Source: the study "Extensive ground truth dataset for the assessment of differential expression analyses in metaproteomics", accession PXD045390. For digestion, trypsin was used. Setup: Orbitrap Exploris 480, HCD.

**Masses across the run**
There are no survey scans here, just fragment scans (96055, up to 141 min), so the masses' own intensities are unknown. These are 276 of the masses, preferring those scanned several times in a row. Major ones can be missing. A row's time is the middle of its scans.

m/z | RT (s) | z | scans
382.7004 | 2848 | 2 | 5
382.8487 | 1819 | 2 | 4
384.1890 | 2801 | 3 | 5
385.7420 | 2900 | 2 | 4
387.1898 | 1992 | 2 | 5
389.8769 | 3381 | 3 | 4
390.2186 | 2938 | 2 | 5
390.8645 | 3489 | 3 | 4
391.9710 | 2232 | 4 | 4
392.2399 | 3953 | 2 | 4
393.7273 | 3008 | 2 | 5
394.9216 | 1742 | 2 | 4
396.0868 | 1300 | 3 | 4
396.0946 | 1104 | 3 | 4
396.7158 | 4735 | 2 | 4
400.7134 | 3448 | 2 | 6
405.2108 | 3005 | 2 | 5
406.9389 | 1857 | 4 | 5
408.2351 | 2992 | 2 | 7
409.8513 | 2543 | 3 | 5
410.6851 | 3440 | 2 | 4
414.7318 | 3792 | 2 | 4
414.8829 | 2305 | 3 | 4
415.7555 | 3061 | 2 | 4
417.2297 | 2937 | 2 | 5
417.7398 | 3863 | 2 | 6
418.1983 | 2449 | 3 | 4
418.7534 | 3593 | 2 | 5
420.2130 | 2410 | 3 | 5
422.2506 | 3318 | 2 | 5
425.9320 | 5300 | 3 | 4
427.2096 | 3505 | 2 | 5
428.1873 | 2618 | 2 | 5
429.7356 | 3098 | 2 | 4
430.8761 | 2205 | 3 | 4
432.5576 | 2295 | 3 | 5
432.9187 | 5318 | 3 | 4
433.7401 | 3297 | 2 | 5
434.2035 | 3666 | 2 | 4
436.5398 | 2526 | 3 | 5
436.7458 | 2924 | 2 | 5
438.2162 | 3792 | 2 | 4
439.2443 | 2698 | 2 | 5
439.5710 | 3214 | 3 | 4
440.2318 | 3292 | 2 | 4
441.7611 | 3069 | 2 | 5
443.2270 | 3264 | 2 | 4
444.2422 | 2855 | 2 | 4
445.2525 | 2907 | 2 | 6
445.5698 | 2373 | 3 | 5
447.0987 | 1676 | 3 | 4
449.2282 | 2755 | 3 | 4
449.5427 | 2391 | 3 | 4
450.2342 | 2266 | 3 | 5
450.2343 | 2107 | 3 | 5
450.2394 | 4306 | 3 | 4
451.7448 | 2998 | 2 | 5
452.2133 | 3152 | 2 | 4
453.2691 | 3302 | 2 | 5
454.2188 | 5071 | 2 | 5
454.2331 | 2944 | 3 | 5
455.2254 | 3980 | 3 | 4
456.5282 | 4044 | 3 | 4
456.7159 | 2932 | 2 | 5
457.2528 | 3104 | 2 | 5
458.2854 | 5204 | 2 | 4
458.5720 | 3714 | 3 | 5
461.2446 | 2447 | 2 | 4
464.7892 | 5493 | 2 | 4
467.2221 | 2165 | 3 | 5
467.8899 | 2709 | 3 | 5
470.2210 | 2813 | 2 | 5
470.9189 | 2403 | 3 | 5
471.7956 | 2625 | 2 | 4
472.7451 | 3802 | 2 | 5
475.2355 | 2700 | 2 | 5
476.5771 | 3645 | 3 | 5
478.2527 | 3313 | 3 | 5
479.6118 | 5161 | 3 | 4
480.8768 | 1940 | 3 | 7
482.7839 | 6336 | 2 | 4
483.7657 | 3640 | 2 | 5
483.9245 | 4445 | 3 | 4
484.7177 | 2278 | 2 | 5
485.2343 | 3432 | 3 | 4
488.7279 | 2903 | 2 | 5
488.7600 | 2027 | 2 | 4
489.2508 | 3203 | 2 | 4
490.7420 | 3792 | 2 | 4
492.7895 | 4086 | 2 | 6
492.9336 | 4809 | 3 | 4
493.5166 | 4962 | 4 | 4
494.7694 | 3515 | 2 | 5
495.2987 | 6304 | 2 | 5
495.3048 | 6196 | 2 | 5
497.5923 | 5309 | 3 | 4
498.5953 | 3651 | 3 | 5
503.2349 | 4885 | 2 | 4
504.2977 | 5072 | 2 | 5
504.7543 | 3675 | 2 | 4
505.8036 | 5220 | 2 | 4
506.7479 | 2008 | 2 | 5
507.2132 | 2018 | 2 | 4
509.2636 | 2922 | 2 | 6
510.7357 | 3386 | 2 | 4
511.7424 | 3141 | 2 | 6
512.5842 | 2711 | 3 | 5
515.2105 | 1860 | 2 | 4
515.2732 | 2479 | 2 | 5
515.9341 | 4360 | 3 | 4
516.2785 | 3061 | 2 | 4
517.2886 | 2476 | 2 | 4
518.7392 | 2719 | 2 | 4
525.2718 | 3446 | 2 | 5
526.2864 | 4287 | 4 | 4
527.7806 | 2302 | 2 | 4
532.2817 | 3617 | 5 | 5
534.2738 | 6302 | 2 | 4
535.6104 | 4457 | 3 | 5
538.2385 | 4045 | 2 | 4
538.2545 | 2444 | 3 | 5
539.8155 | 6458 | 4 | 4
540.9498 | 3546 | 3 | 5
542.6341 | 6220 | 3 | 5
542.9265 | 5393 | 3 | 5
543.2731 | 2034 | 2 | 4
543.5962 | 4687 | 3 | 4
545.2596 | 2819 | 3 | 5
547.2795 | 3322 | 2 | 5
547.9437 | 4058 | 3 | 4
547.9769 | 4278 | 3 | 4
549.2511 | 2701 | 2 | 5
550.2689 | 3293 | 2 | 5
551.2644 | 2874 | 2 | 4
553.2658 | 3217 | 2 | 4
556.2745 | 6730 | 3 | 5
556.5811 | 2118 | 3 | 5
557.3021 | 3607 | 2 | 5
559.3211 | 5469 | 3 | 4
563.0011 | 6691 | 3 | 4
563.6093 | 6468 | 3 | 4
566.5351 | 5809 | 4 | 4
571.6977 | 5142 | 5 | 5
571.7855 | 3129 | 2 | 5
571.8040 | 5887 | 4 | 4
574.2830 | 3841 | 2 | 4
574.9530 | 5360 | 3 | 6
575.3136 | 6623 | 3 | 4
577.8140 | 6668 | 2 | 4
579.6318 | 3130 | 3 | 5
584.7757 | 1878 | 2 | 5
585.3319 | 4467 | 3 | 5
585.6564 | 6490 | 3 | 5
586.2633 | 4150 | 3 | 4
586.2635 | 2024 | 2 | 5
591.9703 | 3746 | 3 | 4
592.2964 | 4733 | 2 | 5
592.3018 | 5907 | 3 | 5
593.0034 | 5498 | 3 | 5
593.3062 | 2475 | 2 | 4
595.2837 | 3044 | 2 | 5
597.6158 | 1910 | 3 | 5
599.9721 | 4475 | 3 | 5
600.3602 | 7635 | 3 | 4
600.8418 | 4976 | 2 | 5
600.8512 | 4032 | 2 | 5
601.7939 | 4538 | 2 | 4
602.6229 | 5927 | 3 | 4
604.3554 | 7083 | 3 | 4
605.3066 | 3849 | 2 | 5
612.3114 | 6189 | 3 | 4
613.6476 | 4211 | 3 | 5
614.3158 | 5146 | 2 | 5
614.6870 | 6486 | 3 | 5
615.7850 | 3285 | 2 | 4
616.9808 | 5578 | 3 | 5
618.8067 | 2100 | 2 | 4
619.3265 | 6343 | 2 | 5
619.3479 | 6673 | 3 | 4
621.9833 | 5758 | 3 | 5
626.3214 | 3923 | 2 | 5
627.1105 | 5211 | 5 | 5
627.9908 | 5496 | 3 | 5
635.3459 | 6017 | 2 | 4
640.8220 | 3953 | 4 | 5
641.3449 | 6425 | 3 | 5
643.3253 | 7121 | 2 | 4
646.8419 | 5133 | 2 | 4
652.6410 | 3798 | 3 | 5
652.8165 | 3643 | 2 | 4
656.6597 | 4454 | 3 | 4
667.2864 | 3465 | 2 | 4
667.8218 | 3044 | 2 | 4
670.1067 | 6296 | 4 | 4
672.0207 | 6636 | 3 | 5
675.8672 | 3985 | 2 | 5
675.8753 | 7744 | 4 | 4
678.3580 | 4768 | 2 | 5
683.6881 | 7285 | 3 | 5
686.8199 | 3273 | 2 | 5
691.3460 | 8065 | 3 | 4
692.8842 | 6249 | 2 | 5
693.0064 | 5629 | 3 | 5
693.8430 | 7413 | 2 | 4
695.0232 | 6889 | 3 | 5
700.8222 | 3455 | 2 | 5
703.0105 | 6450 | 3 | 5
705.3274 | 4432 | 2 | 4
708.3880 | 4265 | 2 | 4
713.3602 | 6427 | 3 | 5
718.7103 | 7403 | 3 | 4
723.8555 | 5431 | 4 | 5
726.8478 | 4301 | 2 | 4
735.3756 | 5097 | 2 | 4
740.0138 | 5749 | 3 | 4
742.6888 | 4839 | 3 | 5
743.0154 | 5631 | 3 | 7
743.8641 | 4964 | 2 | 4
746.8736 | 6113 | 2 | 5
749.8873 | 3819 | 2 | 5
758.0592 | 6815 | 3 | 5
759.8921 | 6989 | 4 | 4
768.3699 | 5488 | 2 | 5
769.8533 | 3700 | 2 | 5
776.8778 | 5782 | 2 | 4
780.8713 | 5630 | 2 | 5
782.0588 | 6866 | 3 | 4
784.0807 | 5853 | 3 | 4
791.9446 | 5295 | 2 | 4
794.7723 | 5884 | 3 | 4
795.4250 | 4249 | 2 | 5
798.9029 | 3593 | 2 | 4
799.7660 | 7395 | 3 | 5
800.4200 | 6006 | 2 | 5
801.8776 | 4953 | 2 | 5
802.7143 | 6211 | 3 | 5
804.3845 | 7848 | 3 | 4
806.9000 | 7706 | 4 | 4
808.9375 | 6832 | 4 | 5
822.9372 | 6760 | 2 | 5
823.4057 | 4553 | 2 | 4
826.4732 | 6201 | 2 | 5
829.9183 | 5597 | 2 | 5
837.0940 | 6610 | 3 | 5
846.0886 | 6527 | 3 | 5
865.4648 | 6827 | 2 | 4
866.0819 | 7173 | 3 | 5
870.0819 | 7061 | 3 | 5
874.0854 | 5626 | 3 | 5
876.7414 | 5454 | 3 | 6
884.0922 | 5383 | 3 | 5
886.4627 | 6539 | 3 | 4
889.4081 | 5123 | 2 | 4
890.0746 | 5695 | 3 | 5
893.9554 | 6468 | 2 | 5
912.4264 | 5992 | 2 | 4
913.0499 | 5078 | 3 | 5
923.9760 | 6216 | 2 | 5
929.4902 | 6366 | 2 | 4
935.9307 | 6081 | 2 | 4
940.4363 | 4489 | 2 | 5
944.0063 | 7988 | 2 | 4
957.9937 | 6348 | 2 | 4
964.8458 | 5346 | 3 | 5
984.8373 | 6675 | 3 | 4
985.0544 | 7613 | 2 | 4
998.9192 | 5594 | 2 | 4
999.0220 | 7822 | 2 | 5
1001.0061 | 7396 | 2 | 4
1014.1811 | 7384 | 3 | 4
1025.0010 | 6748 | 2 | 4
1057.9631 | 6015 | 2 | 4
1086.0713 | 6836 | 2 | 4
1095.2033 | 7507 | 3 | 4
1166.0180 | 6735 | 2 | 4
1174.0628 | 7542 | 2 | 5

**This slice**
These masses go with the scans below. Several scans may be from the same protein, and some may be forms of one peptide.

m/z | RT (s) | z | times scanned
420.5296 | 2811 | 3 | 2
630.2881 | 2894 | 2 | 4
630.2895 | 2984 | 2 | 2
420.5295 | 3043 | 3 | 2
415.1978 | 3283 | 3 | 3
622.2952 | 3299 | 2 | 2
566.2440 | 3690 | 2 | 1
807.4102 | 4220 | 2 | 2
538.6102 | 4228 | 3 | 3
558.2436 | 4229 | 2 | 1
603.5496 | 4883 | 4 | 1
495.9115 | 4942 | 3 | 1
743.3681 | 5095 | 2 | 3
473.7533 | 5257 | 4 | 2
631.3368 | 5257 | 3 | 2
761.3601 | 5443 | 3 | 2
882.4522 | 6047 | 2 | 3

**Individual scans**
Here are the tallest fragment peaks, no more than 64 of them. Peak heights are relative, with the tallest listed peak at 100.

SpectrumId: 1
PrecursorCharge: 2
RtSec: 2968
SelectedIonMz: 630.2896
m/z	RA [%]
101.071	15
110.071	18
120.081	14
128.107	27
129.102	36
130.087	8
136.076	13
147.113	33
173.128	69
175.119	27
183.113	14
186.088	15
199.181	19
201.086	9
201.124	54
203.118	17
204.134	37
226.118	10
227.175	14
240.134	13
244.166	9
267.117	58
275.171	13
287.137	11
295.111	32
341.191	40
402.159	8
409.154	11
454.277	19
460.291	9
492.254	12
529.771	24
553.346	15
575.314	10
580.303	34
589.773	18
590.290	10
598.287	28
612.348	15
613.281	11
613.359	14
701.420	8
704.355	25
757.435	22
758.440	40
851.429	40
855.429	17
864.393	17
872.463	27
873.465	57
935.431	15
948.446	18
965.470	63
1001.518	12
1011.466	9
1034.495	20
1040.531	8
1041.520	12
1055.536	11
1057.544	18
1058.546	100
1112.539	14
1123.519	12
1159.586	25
Identified fragments: 120.081 -> F immonium, 129.102 -> y_1-H2O+, 130.087 -> y_1-NH3+, 147.113 -> y_1+, 267.117 -> a_2+, 295.111 -> b_2+, 409.154 -> b_3+, 460.291 -> y_4+, 575.314 -> y_5+, 598.287 -> precursor-CH4SO++, 704.355 -> y_6+, 851.429 -> y_7+, 948.446 -> y_8-NH3+, 965.470 -> y_8+, 1112.539 -> y_9+
Likeliest peptide: M[Oxidation]FNFEDANKK (0.99)

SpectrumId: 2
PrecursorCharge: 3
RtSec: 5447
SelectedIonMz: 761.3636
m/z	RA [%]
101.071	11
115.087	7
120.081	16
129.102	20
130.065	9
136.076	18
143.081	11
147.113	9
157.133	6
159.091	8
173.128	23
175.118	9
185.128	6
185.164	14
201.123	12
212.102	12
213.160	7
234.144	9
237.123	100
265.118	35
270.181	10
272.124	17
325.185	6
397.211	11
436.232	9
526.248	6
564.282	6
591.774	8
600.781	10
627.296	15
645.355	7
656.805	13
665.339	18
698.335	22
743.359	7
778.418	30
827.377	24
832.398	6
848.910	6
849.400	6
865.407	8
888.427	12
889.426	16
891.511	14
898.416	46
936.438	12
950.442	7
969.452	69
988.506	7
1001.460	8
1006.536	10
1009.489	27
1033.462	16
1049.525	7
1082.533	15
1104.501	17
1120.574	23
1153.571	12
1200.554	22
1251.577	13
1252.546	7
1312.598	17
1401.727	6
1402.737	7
Identified fragments: 101.071 -> Q immonium, 120.081 -> F immonium, 129.102 -> y_1-H2O+, 136.076 -> Y immonium, 147.113 -> y_1+, 157.133 -> int. AI-CO, 185.128 -> int. AI, 234.144 -> y_2+, 237.123 -> a_2+, 265.118 -> b_2+, 397.211 -> y_3+, 526.248 -> y_4+, 591.774 -> b_11-H2O++, 600.781 -> b_11++, 627.296 -> y_5+, 698.335 -> y_6+, 743.359 -> y_14++, 827.377 -> y_7+, 898.416 -> y_8+, 950.442 -> y_18-NH3++, 969.452 -> y_9+, 1001.460 -> b_9+, 1009.489 -> y_19++, 1082.533 -> y_10+, 1153.571 -> y_11+, 1200.554 -> b_11+
Likeliest peptide: TYTDTSKGFQAIAAEATEYSK (0.60); or TYSDTTKGFQAIAAEATEYSK (0.35)
Another sequence also explains some of the peaks.
Another precursor seems to contribute: AAEMNDILTQGGFR (2+, m/z 761.87): 143.081 -> b_2+, 175.118 -> y_1+, 272.124 -> b_3+, 436.232 -> y_4+, 665.339 -> y_6+, 778.418 -> y_7+, 1006.536 -> y_9+, 1120.574 -> y_10+

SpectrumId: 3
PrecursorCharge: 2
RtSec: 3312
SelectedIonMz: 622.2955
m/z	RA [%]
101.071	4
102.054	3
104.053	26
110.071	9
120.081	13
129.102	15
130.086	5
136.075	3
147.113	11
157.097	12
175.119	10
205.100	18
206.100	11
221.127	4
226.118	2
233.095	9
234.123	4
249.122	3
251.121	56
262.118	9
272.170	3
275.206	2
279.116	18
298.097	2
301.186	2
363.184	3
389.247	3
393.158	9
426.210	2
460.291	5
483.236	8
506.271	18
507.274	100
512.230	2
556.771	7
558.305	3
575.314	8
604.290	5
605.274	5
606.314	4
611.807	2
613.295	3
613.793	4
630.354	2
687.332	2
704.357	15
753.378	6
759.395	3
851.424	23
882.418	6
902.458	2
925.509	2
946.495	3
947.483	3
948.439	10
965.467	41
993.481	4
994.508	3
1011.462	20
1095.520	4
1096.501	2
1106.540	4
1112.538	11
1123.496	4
Relative to scan 1, the neutral mass is about 15.99 Da lighter. Shared peaks include scan 1's y_1+, y_4+, y_5+, y_6+, y_7+, y_8+ and y_9+. Shifted by that mass: that scan's b_2+ to 279.116, b_3+ to 393.158.
Identified fragments: 102.054 -> E immonium, 104.053 -> M immonium, 120.081 -> F immonium, 129.102 -> y_1-H2O+, 130.086 -> y_1-NH3+, 147.113 -> y_1+, 234.123 -> int. FN-CO, 251.121 -> a_2+, 262.118 -> int. FN, 275.206 -> y_2+, 279.116 -> b_2+, 389.247 -> y_3+, 393.158 -> b_3+, 460.291 -> y_4+, 483.236 -> y_8++, 556.771 -> y_9++, 575.314 -> y_5+, 687.332 -> y_6-NH3+, 704.357 -> y_6+, 851.424 -> y_7+, 948.439 -> y_8-NH3+, 965.467 -> y_8+, 1112.538 -> y_9+
Likeliest peptide: MFNFEDANKK (0.99)
Another precursor seems to contribute: TMEEFTAASEK (2+, m/z 622.28): 233.095 -> b_2+, 363.184 -> y_3+, 753.378 -> y_7+, 882.418 -> y_8+, 1011.462 -> y_9+

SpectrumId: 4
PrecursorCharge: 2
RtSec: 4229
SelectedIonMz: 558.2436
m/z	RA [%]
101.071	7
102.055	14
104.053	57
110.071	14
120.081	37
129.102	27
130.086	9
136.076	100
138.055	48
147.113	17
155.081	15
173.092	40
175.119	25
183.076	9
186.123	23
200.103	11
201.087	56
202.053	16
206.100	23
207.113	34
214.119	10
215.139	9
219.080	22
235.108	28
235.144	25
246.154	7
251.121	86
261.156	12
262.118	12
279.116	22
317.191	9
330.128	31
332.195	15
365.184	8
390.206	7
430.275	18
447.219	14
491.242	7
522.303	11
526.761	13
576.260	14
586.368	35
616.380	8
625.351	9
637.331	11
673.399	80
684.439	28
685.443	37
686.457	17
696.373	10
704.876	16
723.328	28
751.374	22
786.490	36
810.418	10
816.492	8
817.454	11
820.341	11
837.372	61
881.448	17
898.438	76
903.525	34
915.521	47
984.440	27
Relative to scan 3, the neutral mass is about 128.10 Da lighter. Shared peaks include scan 3's b_2+ and y_1+. Moved by the same mass: scan 3's y_4+ to 332.195 (y_3+ here), y_5+ to 447.219 (y_4+ here), y_6+ to 576.260 (y_5+ here), y_7+ to 723.328 (y_6+ here), y_8+ to 837.372 (y_7+ here).
Identified fragments: 102.055 -> E immonium, 104.053 -> M immonium, 120.081 -> F immonium, 129.102 -> y_1-H2O+, 130.086 -> y_1-NH3+, 147.113 -> y_1+, 251.121 -> a_2+, 261.156 -> y_2+, 279.116 -> b_2+, 332.195 -> y_3+, 447.219 -> y_4+, 576.260 -> y_5+, 723.328 -> y_6+, 820.341 -> y_7-NH3+, 837.372 -> y_7+, 984.440 -> y_8+
Likeliest peptide: MFNFEDANK (0.99)
Another precursor seems to contribute: AEELSGVLAAR (2+, m/z 558.31): 175.119 -> y_1+, 201.087 -> b_2+, 246.154 -> y_2+, 317.191 -> y_3+, 330.128 -> b_3+, 430.275 -> y_4+, 586.368 -> y_6+, 673.399 -> y_7+, 915.521 -> y_9+

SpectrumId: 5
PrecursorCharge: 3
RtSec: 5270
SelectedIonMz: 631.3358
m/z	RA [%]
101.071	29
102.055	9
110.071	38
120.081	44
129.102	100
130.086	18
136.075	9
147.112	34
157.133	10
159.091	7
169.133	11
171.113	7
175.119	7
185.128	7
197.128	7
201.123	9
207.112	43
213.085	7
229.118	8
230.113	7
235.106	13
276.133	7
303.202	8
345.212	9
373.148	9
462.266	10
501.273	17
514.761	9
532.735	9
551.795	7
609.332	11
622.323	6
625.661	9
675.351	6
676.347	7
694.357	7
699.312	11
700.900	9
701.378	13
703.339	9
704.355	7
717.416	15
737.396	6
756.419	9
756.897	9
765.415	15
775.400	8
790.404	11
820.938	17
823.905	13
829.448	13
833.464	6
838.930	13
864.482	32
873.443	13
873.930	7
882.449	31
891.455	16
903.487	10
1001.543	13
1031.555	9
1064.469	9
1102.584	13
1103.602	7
Identified fragments: 101.071 -> Q immonium, 102.055 -> E immonium, 110.071 -> H immonium, 120.081 -> F immonium, 129.102 -> y_1-H2O+, 130.086 -> y_1-NH3+, 147.112 -> y_1+, 157.133 -> int. LA-CO, 171.113 -> int. AV, 185.128 -> int. LA, 201.123 -> int. VT, 207.112 -> int. SF-CO, 235.106 -> int. SF, 276.133 -> int. FQ, 303.202 -> y_3+, 501.273 -> y_9++, 514.761 -> b_9++, 551.795 -> y_10++, 625.661 -> precursor-NH3+++, 701.378 -> y_13++, 703.339 -> b_12++, 717.416 -> y_7+, 756.897 -> y_14-NH3++, 790.404 -> b_7+, 823.905 -> b_15++, 838.930 -> y_15++, 864.482 -> y_8+, 873.443 -> b_16++, 873.930 -> y_16-NH3++, 882.449 -> y_16++, 891.455 -> b_8+, 1001.543 -> y_9+, 1102.584 -> y_10+
Likeliest peptide: KSFQEAVTHFETLAGVK (0.99)

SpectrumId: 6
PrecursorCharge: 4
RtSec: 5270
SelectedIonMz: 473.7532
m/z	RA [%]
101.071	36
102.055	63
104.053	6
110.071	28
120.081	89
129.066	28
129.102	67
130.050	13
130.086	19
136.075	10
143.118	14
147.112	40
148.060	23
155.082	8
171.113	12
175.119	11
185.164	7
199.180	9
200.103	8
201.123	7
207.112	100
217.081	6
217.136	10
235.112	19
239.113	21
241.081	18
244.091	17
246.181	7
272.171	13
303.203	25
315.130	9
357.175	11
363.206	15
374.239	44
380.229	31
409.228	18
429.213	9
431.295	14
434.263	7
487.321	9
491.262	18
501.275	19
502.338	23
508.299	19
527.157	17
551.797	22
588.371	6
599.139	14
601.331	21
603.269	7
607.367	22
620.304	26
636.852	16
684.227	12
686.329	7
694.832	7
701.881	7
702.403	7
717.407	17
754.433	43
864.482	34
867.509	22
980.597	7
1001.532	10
Same neutral mass as scan 5, at another charge and at about the same time. Recurring here: scan 5's y_1+, y_3+, y_7+, y_8+, y_9+, y_9++ and y_10++.
Identified fragments: 101.071 -> Q immonium, 102.055 -> E immonium, 110.071 -> H immonium, 120.081 -> F immonium, 129.102 -> y_1-H2O+, 130.086 -> y_1-NH3+, 147.112 -> y_1+, 246.181 -> y_2+, 303.203 -> y_3+, 363.206 -> b_3+, 374.239 -> y_4+, 487.321 -> y_5+, 491.262 -> b_4+, 501.275 -> y_9++, 551.797 -> y_10++, 588.371 -> y_6+, 601.331 -> y_11++, 603.269 -> b_5-NH3+, 620.304 -> b_5+, 636.852 -> y_12++, 694.832 -> b_12-NH3++, 717.407 -> y_7+, 864.482 -> y_8+, 1001.532 -> y_9+
Likeliest peptide: KSFQEAVTHFETLAGVK (0.99)

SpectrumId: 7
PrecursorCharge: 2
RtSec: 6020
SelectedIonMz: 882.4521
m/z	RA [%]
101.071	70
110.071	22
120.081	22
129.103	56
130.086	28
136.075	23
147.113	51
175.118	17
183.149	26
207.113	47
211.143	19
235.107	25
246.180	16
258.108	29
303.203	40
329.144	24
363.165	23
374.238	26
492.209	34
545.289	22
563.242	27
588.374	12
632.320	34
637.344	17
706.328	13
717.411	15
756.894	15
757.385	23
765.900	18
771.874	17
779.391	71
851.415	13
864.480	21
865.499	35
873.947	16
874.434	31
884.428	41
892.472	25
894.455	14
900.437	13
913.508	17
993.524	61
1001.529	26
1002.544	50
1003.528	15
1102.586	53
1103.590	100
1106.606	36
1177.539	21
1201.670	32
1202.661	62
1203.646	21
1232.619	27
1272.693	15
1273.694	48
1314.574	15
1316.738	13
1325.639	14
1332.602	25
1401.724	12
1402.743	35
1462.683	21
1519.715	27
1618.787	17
Compared with scan 6, this peptide measures about 128.09 Da lighter. Recurring here: scan 6's y_1+, y_2+, y_3+, y_4+, y_6+, y_7+, y_8+ and y_9+. Shifted by that mass: scan 6's b_3+ to 235.107 (b_2+ here), b_4+ to 363.165 (b_3+ here), b_5+ to 492.209 (b_4+ here).
Identified fragments: 101.071 -> Q immonium, 110.071 -> H immonium, 120.081 -> F immonium, 129.103 -> y_1-H2O+, 130.086 -> y_1-NH3+, 147.113 -> y_1+, 207.113 -> a_2+, 235.107 -> b_2+, 246.180 -> y_2+, 303.203 -> y_3+, 329.144 -> int. QEA, 363.165 -> b_3+, 374.238 -> y_4+, 492.209 -> b_4+, 563.242 -> b_5+, 588.374 -> y_6+, 717.411 -> y_7+, 756.894 -> y_14-NH3++, 864.480 -> y_8+, 873.947 -> precursor-NH3++, 1001.529 -> y_9+, 1102.586 -> y_10+, 1201.670 -> y_11+, 1272.693 -> y_12+, 1401.724 -> y_13+
Likeliest peptide: SFQEAVTHFETLAGVK (0.99)

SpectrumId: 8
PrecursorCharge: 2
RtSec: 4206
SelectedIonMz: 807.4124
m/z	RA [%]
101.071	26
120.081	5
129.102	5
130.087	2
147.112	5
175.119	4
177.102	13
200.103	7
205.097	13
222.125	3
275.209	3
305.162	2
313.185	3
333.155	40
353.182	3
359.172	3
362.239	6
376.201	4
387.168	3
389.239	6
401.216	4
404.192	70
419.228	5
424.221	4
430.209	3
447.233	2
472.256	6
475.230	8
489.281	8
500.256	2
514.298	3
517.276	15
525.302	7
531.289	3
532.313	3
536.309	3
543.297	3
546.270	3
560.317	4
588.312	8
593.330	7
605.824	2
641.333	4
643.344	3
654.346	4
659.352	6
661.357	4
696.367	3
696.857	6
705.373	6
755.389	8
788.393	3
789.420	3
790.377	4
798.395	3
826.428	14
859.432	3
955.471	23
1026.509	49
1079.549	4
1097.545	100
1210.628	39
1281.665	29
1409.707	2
Identified fragments: 101.071 -> Q immonium, 120.081 -> F immonium, 129.102 -> y_1-H2O+, 130.087 -> y_1-NH3+, 147.112 -> y_1+, 177.102 -> a_2+, 200.103 -> int. QA, 205.097 -> b_2+, 275.209 -> y_2+, 305.162 -> a_3+, 313.185 -> int. QAI, 333.155 -> b_3+, 362.239 -> y_3+, 387.168 -> b_4-NH3+, 404.192 -> b_4+, 489.281 -> a_5+, 517.276 -> b_5+, 525.302 -> y_4+, 560.317 -> a_6+, 588.312 -> b_6+, 605.824 -> y_11++, 641.333 -> y_12++, 654.346 -> y_5+, 659.352 -> b_7+, 696.367 -> y_13-H2O++, 696.857 -> y_13-NH3++, 705.373 -> y_13++, 755.389 -> y_6+, 788.393 -> b_8+, 826.428 -> y_7+, 859.432 -> b_9+, 955.471 -> y_8+, 1026.509 -> y_9+, 1097.545 -> y_10+, 1210.628 -> y_11+, 1281.665 -> y_12+
Likeliest peptide: GFQAIAAEATEYSKK (0.99)

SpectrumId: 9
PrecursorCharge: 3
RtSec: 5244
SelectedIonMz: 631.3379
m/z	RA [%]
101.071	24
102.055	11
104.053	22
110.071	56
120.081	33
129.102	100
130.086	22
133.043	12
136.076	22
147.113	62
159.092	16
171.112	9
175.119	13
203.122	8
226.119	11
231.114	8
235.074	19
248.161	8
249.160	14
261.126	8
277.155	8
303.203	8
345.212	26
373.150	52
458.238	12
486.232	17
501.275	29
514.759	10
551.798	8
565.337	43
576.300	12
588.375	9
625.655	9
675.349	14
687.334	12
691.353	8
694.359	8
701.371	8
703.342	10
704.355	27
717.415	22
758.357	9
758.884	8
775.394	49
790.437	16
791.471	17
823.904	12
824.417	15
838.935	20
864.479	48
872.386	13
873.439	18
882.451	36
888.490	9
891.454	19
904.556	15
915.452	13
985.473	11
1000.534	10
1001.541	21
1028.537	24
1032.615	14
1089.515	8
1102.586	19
Same precursor as scan 5 and at about the same time. The peaks in common include that scan's y_8+, y_9+, y_9++, y_10+, y_10++, y_13++, y_15++ and y_16++.
Identified fragments: 101.071 -> Q immonium, 102.055 -> E immonium, 110.071 -> H immonium, 120.081 -> F immonium, 129.102 -> y_1-H2O+, 130.086 -> y_1-NH3+, 147.113 -> y_1+, 303.203 -> y_3+, 501.275 -> y_9++, 514.759 -> b_9++, 551.798 -> y_10++, 588.375 -> y_6+, 625.655 -> precursor-NH3+++, 701.371 -> y_13++, 703.342 -> b_12++, 717.415 -> y_7+, 823.904 -> b_15++, 838.935 -> y_15++, 864.479 -> y_8+, 873.439 -> b_16++, 882.451 -> y_16++, 891.454 -> b_8+, 1001.541 -> y_9+, 1102.586 -> y_10+
Likeliest peptide: KSFQEAVTHFETLAGVK (0.99)

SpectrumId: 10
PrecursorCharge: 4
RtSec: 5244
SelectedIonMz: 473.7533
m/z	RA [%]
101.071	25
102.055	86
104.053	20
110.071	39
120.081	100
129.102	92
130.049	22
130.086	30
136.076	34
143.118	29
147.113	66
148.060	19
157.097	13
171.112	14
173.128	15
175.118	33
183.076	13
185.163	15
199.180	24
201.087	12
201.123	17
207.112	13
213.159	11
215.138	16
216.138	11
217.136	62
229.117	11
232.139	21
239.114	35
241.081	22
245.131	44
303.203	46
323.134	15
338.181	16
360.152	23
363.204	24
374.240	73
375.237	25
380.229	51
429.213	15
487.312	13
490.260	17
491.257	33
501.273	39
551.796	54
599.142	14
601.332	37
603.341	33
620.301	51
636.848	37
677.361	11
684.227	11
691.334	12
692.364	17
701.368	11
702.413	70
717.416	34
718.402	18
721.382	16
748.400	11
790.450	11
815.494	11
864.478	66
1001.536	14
The same precursor as scan 6 and at about the same time. The peaks in common include that scan's y_4+, y_7+, y_8+, y_9+, y_9++, y_10++, y_11++ and y_12++.
Identified fragments: 101.071 -> Q immonium, 102.055 -> E immonium, 110.071 -> H immonium, 120.081 -> F immonium, 129.102 -> y_1-H2O+, 130.086 -> y_1-NH3+, 143.118 -> int. AV-CO, 147.113 -> y_1+, 157.097 -> int. GV, 171.112 -> int. AV, 173.128 -> int. VT-CO, 183.076 -> int. EA-H2O, 201.087 -> int. EA, 201.123 -> int. VT, 215.138 -> int. TL, 216.138 -> b_2+, 239.114 -> int. TH, 303.203 -> y_3+, 338.181 -> int. VTH, 363.204 -> b_3+, 374.240 -> y_4+, 491.257 -> b_4+, 501.273 -> y_9++, 551.796 -> y_10++, 601.332 -> y_11++, 620.301 -> b_5+, 636.848 -> y_12++, 691.334 -> b_6+, 692.364 -> y_13-H2O++, 701.368 -> y_13++, 717.416 -> y_7+, 864.478 -> y_8+, 1001.536 -> y_9+
Likeliest peptide: KSFQEAVTHFETLAGVK (0.99)
Another precursor seems to contribute: MLVIDISR (2+, m/z 473.77): 175.118 -> y_1+, 245.131 -> b_2+, 490.260 -> y_4+, 603.341 -> y_5+, 702.413 -> y_6+, 815.494 -> y_7+

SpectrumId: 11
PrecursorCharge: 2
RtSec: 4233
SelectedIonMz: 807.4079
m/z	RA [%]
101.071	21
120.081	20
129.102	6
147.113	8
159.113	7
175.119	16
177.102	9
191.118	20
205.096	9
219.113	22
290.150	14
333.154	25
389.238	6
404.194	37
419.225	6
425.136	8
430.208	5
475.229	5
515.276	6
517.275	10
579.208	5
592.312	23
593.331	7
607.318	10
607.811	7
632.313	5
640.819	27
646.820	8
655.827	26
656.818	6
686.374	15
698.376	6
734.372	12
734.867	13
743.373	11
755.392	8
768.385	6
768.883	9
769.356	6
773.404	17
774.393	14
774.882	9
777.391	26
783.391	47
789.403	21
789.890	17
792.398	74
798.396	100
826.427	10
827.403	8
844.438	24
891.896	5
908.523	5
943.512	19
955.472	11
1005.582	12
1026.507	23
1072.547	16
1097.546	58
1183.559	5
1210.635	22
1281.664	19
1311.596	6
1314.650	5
Same precursor as scan 8 and at about the same time. Shared peaks include scan 8's y_1+, y_6+, y_7+, y_8+, y_9+, y_10+, y_11+ and y_12+.
Identified fragments: 101.071 -> Q immonium, 120.081 -> F immonium, 129.102 -> y_1-H2O+, 147.113 -> y_1+, 177.102 -> a_2+, 205.096 -> b_2+, 333.154 -> b_3+, 404.194 -> b_4+, 517.275 -> b_5+, 755.392 -> y_6+, 826.427 -> y_7+, 955.472 -> y_8+, 1026.507 -> y_9+, 1097.546 -> y_10+, 1210.635 -> y_11+, 1281.664 -> y_12+
Likeliest peptide: GFQAIAAEATEYSKK (0.99)

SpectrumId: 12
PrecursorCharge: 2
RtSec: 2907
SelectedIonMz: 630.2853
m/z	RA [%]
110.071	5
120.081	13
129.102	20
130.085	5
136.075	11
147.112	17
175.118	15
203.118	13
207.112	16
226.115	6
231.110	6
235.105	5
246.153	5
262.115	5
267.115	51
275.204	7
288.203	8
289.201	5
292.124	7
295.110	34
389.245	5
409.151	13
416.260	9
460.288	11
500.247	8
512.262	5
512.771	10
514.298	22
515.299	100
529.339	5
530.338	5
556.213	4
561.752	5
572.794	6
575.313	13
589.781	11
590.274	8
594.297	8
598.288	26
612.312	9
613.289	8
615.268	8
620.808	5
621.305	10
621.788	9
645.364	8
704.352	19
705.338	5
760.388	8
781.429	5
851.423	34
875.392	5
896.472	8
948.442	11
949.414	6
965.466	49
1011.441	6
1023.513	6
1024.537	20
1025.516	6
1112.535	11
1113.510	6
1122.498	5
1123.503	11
The same precursor as scan 1. The peaks in common include scan 1's b_3+, y_1+, y_4+, y_5+, y_6+, y_7+, y_8+ and y_9+.
Identified fragments: 120.081 -> F immonium, 129.102 -> y_1-H2O+, 130.085 -> y_1-NH3+, 147.112 -> y_1+, 231.110 -> b_2-CH4SO+, 267.115 -> a_2+, 275.204 -> y_2+, 295.110 -> b_2+, 389.245 -> y_3+, 409.151 -> b_3+, 460.288 -> y_4+, 556.213 -> b_4+, 575.313 -> y_5+, 598.288 -> precursor-CH4SO++, 704.352 -> y_6+, 851.423 -> y_7+, 948.442 -> y_8-NH3+, 965.466 -> y_8+, 1112.535 -> y_9+
Likeliest peptide: M[Oxidation]FNFEDANKK (0.90)

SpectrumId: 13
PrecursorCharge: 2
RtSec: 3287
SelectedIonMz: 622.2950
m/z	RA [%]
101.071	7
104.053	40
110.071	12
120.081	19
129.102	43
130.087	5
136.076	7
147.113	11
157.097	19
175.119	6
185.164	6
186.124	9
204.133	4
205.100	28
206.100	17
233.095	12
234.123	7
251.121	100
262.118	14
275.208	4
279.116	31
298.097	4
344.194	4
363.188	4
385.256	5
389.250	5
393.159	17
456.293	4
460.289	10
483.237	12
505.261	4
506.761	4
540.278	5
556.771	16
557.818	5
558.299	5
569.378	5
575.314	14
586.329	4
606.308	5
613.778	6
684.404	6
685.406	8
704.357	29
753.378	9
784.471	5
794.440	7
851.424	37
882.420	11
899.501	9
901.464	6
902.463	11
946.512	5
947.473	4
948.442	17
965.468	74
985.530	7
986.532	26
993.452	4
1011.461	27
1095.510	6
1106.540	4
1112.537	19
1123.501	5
The same precursor as scan 3 and at about the same time. Shared peaks include scan 3's y_4+, y_5+, y_6+, y_7+, y_8+, y_8++, y_9+ and y_9++.
Identified fragments: 104.053 -> M immonium, 120.081 -> F immonium, 129.102 -> y_1-H2O+, 130.087 -> y_1-NH3+, 147.113 -> y_1+, 234.123 -> int. FN-CO, 251.121 -> a_2+, 262.118 -> int. FN, 275.208 -> y_2+, 279.116 -> b_2+, 389.250 -> y_3+, 393.159 -> b_3+, 460.289 -> y_4+, 483.237 -> y_8++, 556.771 -> y_9++, 575.314 -> y_5+, 613.778 -> precursor-NH3++, 704.357 -> y_6+, 851.424 -> y_7+, 948.442 -> y_8-NH3+, 965.468 -> y_8+, 1095.510 -> y_9-NH3+, 1112.537 -> y_9+
Likeliest peptide: MFNFEDANKK (0.99)
Another precursor seems to contribute: AGKSDVDLAPLR (2+, m/z 621.34): 175.119 -> y_1+, 344.194 -> b_4+, 385.256 -> y_3+, 456.293 -> y_4+, 569.378 -> y_5+, 684.404 -> y_6+, 985.530 -> y_9+

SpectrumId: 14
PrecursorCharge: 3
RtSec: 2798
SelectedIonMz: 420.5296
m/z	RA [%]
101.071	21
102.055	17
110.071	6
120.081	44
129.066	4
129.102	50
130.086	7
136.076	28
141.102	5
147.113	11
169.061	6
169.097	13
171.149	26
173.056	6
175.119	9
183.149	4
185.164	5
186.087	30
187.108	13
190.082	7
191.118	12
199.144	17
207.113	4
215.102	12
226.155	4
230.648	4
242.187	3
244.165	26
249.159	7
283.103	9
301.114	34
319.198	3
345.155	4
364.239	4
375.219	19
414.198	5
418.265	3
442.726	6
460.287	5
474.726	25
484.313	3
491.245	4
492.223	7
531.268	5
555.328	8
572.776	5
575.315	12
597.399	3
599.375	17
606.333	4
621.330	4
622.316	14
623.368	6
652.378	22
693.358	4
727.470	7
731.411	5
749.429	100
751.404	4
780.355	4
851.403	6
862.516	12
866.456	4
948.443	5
Same neutral mass as scan 1, at another charge, but 3 min earlier. Recurring here: scan 1's y_1+, y_4+ and y_5+.
Identified fragments: 102.055 -> E immonium, 120.081 -> F immonium, 129.102 -> y_1-H2O+, 130.086 -> y_1-NH3+, 147.113 -> y_1+, 230.648 -> y_4++, 345.155 -> b_3-CH4SO+, 460.287 -> y_4+, 474.726 -> y_8-NH3++, 492.223 -> b_4-CH4SO+, 575.315 -> y_5+, 948.443 -> y_8-NH3+
Likeliest peptide: M[Oxidation]FNFEDANKK (0.90)
Another precursor seems to contribute: VDGQLPPHVTAK (3+, m/z 421.23): 215.102 -> b_2+, 319.198 -> y_3+, 418.265 -> y_4+, 555.328 -> y_5+, 652.378 -> y_6+, 749.429 -> y_7+, 862.516 -> y_8+

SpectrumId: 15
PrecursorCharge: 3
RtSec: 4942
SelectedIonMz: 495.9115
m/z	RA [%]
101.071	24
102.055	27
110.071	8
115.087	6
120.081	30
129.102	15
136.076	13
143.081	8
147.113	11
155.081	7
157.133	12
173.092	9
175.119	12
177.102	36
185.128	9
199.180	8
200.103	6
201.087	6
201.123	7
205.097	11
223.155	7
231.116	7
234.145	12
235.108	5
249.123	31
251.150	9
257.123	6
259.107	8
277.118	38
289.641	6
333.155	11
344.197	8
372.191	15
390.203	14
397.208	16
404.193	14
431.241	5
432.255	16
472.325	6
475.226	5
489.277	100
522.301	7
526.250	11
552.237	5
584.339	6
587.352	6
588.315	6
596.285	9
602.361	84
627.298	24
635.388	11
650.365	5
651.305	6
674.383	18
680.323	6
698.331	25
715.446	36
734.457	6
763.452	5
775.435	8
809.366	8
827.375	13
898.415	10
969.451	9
Against scan 11, the neutral mass is about 128.09 Da lighter. Recurring here: scan 11's b_2+, b_3+, b_4+ and y_1+. Shifted by that mass: scan 11's y_6+ to 627.298 (y_5+ here), y_7+ to 698.331 (y_6+ here), y_8+ to 827.375 (y_7+ here), y_9+ to 898.415 (y_8+ here), y_10+ to 969.451 (y_9+ here).
Identified fragments: 101.071 -> Q immonium, 102.055 -> E immonium, 120.081 -> F immonium, 129.102 -> y_1-H2O+, 136.076 -> Y immonium, 147.113 -> y_1+, 177.102 -> a_2+, 205.097 -> b_2+, 234.145 -> y_2+, 333.155 -> b_3+, 397.208 -> y_3+, 404.193 -> b_4+, 526.250 -> y_4+, 588.315 -> b_6+, 627.298 -> y_5+, 680.323 -> y_6-H2O+, 698.331 -> y_6+, 809.366 -> y_7-H2O+, 827.375 -> y_7+, 898.415 -> y_8+, 969.451 -> y_9+
Likeliest peptide: GFQAIAAEATEYSK (0.99)
Another precursor seems to contribute: HLPTM[Oxidation]LTSDLALR (3+, m/z 495.27): 175.119 -> y_1+, 251.150 -> b_2+, 472.325 -> y_4+, 587.352 -> y_5+, 596.285 -> b_5+, 674.383 -> y_6+, 775.435 -> y_7+

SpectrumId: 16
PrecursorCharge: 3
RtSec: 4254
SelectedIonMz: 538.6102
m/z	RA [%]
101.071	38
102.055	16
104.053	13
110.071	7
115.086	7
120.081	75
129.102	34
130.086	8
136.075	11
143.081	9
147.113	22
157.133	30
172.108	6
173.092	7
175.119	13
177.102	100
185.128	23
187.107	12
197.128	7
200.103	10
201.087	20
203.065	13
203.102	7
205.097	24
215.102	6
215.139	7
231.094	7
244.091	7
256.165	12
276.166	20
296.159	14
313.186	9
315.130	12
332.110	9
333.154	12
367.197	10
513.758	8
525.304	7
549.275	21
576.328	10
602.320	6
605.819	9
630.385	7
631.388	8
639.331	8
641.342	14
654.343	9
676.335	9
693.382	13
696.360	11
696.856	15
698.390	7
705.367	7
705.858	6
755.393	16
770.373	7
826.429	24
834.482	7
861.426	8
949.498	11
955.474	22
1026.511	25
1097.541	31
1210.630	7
Same neutral mass as scan 8, at another charge. Shared peaks include scan 8's y_7+, y_8+, y_9+, y_10+, y_11+, y_11++, y_12++ and y_13++.
Identified fragments: 101.071 -> Q immonium, 102.055 -> E immonium, 115.086 -> int. AA-CO, 120.081 -> F immonium, 129.102 -> y_1-H2O+, 130.086 -> y_1-NH3+, 136.075 -> Y immonium, 143.081 -> int. AA, 147.113 -> y_1+, 157.133 -> int. AI-CO, 172.108 -> int. QA-CO, 173.092 -> int. AT, 177.102 -> a_2+, 185.128 -> int. AI, 200.103 -> int. QA, 201.087 -> int. AE, 205.097 -> b_2+, 256.165 -> int. AIA, 313.186 -> int. QAI, 333.154 -> b_3+, 513.758 -> y_9++, 525.304 -> y_4+, 549.275 -> y_10++, 605.819 -> y_11++, 641.342 -> y_12++, 654.343 -> y_5+, 696.360 -> y_13-H2O++, 696.856 -> y_13-NH3++, 705.367 -> y_13++, 755.393 -> y_6+, 826.429 -> y_7+, 955.474 -> y_8+, 1026.511 -> y_9+, 1097.541 -> y_10+, 1210.630 -> y_11+
Likeliest peptide: GFQAIAAEATEYSKK (0.99)

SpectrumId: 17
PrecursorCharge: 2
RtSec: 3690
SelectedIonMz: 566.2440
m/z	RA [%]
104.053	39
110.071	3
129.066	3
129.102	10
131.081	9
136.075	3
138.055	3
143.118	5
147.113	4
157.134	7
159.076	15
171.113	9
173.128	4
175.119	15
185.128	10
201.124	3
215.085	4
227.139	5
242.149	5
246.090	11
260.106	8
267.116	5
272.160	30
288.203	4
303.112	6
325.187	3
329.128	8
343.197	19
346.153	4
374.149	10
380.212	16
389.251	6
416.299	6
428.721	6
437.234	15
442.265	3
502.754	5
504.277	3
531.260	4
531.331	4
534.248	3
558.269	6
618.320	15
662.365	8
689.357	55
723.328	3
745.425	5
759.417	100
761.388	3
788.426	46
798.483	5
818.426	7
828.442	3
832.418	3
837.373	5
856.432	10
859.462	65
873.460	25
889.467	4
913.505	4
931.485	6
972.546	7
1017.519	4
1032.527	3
Compared with scan 4, this peptide measures about 16.00 Da heavier. Shared peaks include scan 4's y_1+, y_6+ and y_7+.
Identified fragments: 104.053 -> M immonium, 129.102 -> y_1-H2O+, 147.113 -> y_1+, 267.116 -> a_2+, 723.328 -> y_6+, 837.373 -> y_7+
Likeliest peptide: M[Oxidation]FNFEDANK (0.90)
Another precursor seems to contribute: VTGEGADLTLR (2+, m/z 566.30): 175.119 -> y_1+, 201.124 -> b_2+, 288.203 -> y_2+, 389.251 -> y_3+, 745.425 -> y_7+, 931.485 -> y_9+, 1032.527 -> y_10+

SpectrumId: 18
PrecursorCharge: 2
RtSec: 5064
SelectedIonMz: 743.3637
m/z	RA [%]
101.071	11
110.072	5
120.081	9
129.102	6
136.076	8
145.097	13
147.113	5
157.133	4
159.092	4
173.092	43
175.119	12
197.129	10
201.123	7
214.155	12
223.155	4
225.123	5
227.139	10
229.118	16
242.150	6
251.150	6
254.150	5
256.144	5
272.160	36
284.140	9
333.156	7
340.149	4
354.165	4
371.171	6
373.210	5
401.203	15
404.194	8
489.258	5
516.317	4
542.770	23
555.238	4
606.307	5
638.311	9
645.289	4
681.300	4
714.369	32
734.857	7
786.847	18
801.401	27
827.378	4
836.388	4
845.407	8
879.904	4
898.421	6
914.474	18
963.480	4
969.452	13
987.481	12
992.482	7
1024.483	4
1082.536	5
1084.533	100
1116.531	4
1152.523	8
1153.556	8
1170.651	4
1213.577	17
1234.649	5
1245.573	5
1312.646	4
Same neutral mass as scan 15, in a different charge state, but 2 min later. Recurring here: that scan's b_3+, b_4+, y_1+, y_7+, y_8+ and y_9+.
Identified fragments: 101.071 -> Q immonium, 120.081 -> F immonium, 129.102 -> y_1-H2O+, 136.076 -> Y immonium, 147.113 -> y_1+, 333.156 -> b_3+, 404.194 -> b_4+, 734.857 -> precursor-NH3++, 827.378 -> y_7+, 898.421 -> y_8+, 969.452 -> y_9+, 1082.536 -> y_10+
Likeliest peptide: GFQAIAAEATEYSK (0.90)
Another precursor seems to contribute: TAVEPWSPQWQR (2+, m/z 742.87): 173.092 -> b_2+, 175.119 -> y_1+, 272.160 -> b_3+, 401.203 -> b_4+, 489.258 -> y_3+, 714.369 -> y_5+, 801.401 -> y_6+, 987.481 -> y_7+, 1084.533 -> y_8+, 1213.577 -> y_9+, 1312.646 -> y_10+

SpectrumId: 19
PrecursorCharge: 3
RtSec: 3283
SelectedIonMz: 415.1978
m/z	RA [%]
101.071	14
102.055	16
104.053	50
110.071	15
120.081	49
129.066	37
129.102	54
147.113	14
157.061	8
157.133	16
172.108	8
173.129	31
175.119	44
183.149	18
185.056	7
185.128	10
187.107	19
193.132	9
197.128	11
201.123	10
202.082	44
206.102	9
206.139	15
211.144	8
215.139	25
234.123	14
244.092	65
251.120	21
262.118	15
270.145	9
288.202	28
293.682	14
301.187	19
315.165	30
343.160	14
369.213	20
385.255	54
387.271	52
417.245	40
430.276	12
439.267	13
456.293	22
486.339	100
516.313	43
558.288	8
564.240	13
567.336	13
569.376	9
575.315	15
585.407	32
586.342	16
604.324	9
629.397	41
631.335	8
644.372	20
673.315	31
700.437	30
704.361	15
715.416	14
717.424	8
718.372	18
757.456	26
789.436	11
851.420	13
Same neutral mass as scan 13, at another charge and at about the same time. The peaks in common include scan 13's y_1+, y_5+, y_6+ and y_7+.
Identified fragments: 102.055 -> E immonium, 104.053 -> M immonium, 120.081 -> F immonium, 129.102 -> y_1-H2O+, 147.113 -> y_1+, 251.120 -> a_2+, 558.288 -> y_5-NH3+, 575.315 -> y_5+, 704.361 -> y_6+, 851.420 -> y_7+
Likeliest peptide: MFNFEDANKK (0.90)
Another precursor seems to contribute: AGDVVVIR (2+, m/z 414.75): 129.066 -> b_2+, 175.119 -> y_1+, 244.092 -> b_3+, 288.202 -> y_2+, 343.160 -> b_4+, 387.271 -> y_3+, 486.339 -> y_4+, 585.407 -> y_5+, 700.437 -> y_6+, 757.456 -> y_7+

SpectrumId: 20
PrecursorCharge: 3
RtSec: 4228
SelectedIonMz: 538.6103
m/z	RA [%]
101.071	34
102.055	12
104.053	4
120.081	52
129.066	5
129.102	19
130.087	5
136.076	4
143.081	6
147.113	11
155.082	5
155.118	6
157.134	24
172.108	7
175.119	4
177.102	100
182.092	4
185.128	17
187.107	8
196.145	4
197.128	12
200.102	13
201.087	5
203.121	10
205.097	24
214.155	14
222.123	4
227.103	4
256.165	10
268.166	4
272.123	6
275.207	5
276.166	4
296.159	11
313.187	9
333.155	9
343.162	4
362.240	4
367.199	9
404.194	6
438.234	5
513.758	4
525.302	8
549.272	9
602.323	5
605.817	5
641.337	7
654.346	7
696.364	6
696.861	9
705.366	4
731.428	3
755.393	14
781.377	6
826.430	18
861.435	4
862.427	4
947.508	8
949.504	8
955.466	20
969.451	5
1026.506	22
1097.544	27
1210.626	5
Same precursor as scan 16 and at about the same time. Shared peaks include scan 16's y_9+, y_9++, y_10+, y_10++, y_11+, y_11++, y_12++ and y_13++.
Identified fragments: 101.071 -> Q immonium, 102.055 -> E immonium, 120.081 -> F immonium, 129.102 -> y_1-H2O+, 130.087 -> y_1-NH3+, 136.076 -> Y immonium, 143.081 -> int. AA, 147.113 -> y_1+, 157.134 -> int. AI-CO, 172.108 -> int. QA-CO, 177.102 -> a_2+, 185.128 -> int. AI, 200.102 -> int. QA, 201.087 -> int. AE, 205.097 -> b_2+, 256.165 -> int. AIA, 272.123 -> int. AAE, 275.207 -> y_2+, 313.187 -> int. QAI, 333.155 -> b_3+, 343.162 -> int. AAEA, 362.240 -> y_3+, 404.194 -> b_4+, 513.758 -> y_9++, 525.302 -> y_4+, 549.272 -> y_10++, 605.817 -> y_11++, 641.337 -> y_12++, 654.346 -> y_5+, 696.364 -> y_13-H2O++, 696.861 -> y_13-H2O++ M+1, 705.366 -> y_13++, 755.393 -> y_6+, 826.430 -> y_7+, 955.466 -> y_8+, 1026.506 -> y_9+, 1097.544 -> y_10+, 1210.626 -> y_11+
Likeliest peptide: GFQAIAAEATEYSKK (0.99)

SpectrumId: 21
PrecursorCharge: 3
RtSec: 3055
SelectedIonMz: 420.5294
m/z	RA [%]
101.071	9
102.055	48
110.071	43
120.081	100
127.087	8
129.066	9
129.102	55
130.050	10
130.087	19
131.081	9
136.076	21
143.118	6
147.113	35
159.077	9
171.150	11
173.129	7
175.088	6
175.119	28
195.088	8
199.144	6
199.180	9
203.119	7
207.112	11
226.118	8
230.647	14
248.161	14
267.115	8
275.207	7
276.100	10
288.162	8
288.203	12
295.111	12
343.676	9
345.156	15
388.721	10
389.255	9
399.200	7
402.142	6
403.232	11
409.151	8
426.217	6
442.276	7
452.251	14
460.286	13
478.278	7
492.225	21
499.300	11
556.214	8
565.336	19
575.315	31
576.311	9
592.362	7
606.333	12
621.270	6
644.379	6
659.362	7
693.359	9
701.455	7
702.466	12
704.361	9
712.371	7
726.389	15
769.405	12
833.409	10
The same precursor as scan 14, but 4 min later. Recurring here: scan 14's y_1+, y_4+, y_4++ and y_5+.
Identified fragments: 102.055 -> E immonium, 120.081 -> F immonium, 129.102 -> y_1-H2O+, 130.087 -> y_1-NH3+, 147.113 -> y_1+, 230.647 -> y_4++, 267.115 -> a_2+, 275.207 -> y_2+, 288.162 -> y_5++, 295.111 -> b_2+, 343.676 -> y_6-H2O++, 345.156 -> b_3-CH4SO+, 389.255 -> y_3+, 409.151 -> b_3+, 426.217 -> y_7++, 442.276 -> y_4-H2O+, 460.286 -> y_4+, 492.225 -> b_4-CH4SO+, 556.214 -> b_4+, 575.315 -> y_5+, 621.270 -> b_5-CH4SO+, 704.361 -> y_6+, 833.409 -> y_7-H2O+
Likeliest peptide: M[Oxidation]FNFEDANKK (0.99)

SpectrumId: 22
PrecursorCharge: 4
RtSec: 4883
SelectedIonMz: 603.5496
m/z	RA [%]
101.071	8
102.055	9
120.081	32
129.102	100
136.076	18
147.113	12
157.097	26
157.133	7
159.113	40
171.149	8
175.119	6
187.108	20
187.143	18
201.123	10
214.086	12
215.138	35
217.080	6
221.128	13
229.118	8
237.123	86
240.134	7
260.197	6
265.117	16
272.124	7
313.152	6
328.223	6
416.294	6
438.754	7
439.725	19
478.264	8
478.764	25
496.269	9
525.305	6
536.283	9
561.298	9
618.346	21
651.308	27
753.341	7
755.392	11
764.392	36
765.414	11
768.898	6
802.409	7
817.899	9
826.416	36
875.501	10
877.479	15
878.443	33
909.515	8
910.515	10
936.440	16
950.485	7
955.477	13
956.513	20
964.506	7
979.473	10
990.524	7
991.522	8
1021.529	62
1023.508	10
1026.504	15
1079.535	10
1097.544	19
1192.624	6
Identified fragments: 101.071 -> Q immonium, 102.055 -> E immonium, 120.081 -> F immonium, 129.102 -> y_1-H2O+, 136.076 -> Y immonium, 147.113 -> y_1+, 237.123 -> a_2+, 265.117 -> b_2+, 272.124 -> int. AAE, 525.305 -> y_4+, 755.392 -> y_6+, 955.477 -> y_8+, 1026.504 -> y_9+, 1079.535 -> y_10-H2O+, 1097.544 -> y_10+, 1192.624 -> y_11-H2O+
Likeliest peptide: TYTDTSKGFQAIAAEATEYSKK via the M+1 peak (0.85); or something unlisted (0.15)

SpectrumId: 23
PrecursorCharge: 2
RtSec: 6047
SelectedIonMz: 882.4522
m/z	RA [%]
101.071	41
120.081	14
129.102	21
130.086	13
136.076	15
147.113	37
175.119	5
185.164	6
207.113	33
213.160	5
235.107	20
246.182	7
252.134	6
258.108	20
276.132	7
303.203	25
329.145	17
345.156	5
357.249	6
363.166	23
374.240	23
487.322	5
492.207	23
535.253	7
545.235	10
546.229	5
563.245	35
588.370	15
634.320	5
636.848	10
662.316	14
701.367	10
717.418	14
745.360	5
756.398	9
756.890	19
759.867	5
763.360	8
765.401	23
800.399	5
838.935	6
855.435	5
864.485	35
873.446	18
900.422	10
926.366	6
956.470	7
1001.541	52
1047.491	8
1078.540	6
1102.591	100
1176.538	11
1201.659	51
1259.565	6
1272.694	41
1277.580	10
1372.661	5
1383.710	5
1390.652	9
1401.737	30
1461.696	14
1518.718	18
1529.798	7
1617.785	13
The same precursor as scan 7 and at about the same time. Shared peaks include scan 7's y_6+, y_7+, y_8+, y_9+, y_10+, y_11+, y_12+ and y_13+.
Identified fragments: 101.071 -> Q immonium, 120.081 -> F immonium, 129.102 -> y_1-H2O+, 130.086 -> y_1-NH3+, 147.113 -> y_1+, 207.113 -> a_2+, 235.107 -> b_2+, 246.182 -> y_2+, 258.108 -> int. QE, 276.132 -> int. FQ, 303.203 -> y_3+, 329.145 -> int. QEA, 345.156 -> b_3-H2O+, 363.166 -> b_3+, 374.240 -> y_4+, 487.322 -> y_5+, 492.207 -> b_4+, 535.253 -> a_5+, 545.235 -> b_5-H2O+, 563.245 -> b_5+, 588.370 -> y_6+, 634.320 -> a_6+, 636.848 -> y_12++, 662.316 -> b_6+, 701.367 -> y_13++, 717.418 -> y_7+, 745.360 -> b_7-H2O+, 756.398 -> y_14-H2O++, 756.890 -> y_14-NH3++, 759.867 -> b_14++, 763.360 -> b_7+, 765.401 -> y_14++, 800.399 -> b_15-H2O++, 838.935 -> y_15++, 864.485 -> y_8+, 873.446 -> precursor-H2O++, 900.422 -> b_8+, 1001.541 -> y_9+, 1047.491 -> b_9+, 1102.591 -> y_10+, 1176.538 -> b_10+, 1201.659 -> y_11+, 1259.565 -> b_11-H2O+, 1272.694 -> y_12+, 1277.580 -> b_11+, 1372.661 -> b_12-H2O+, 1390.652 -> b_12+, 1401.737 -> y_13+, 1461.696 -> b_13+, 1518.718 -> b_14+, 1529.798 -> y_14+, 1617.785 -> b_15+
Likeliest peptide: SFQEAVTHFETLAGVK (0.99)

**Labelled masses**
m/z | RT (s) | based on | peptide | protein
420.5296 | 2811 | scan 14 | M[Oxidation]FNFEDANKK | Phasin domain-containing protein (Q1MH64)
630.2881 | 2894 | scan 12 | M[Oxidation]FNFEDANKK | Phasin domain-containing protein (Q1MH64)
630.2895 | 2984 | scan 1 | M[Oxidation]FNFEDANKK | Phasin domain-containing protein (Q1MH64)
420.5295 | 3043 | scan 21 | M[Oxidation]FNFEDANKK | Phasin domain-containing protein (Q1MH64)
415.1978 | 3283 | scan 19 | MFNFEDANKK | Phasin domain-containing protein (Q1MH64)
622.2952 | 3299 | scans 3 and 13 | MFNFEDANKK | Phasin domain-containing protein (Q1MH64)
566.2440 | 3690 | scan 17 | M[Oxidation]FNFEDANK | Phasin domain-containing protein (Q1MH64)
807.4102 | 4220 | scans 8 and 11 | GFQAIAAEATEYSKK | Phasin domain-containing protein (Q1MH64)
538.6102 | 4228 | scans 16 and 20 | GFQAIAAEATEYSKK | Phasin domain-containing protein (Q1MH64)
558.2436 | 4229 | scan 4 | MFNFEDANK | Phasin domain-containing protein (Q1MH64)
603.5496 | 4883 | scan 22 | TYTDTSKGFQAIAAEATEYSKK via the M+1 peak | Phasin domain-containing protein (Q1MH64)
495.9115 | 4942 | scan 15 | GFQAIAAEATEYSK | Phasin domain-containing protein (Q1MH64)
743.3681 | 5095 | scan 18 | GFQAIAAEATEYSK | Phasin domain-containing protein (Q1MH64)
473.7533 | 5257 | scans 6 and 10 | KSFQEAVTHFETLAGVK | Phasin domain-containing protein (Q1MH64)
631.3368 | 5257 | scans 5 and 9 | KSFQEAVTHFETLAGVK | Phasin domain-containing protein (Q1MH64)
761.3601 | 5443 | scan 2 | TYTDTSKGFQAIAAEATEYSK (uncertain) | Phasin domain-containing protein (Q1MH64), if the peptide is right
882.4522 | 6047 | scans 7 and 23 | SFQEAVTHFETLAGVK | Phasin domain-containing protein (Q1MH64)

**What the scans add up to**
- Scans 1, 3, 4, 5, 6, 7, 8, 9, 10, 11, 12, 13, 14, 15, 16, 17, 18, 19, 20, 21, 22 and 23: 7 peptides of Phasin domain-containing protein (RL2211, Q1MH64, Rhizobium johnstonii). These scans cover residues 37-46 and 57-94 of its 159 residues. Scan 2 may belong here too.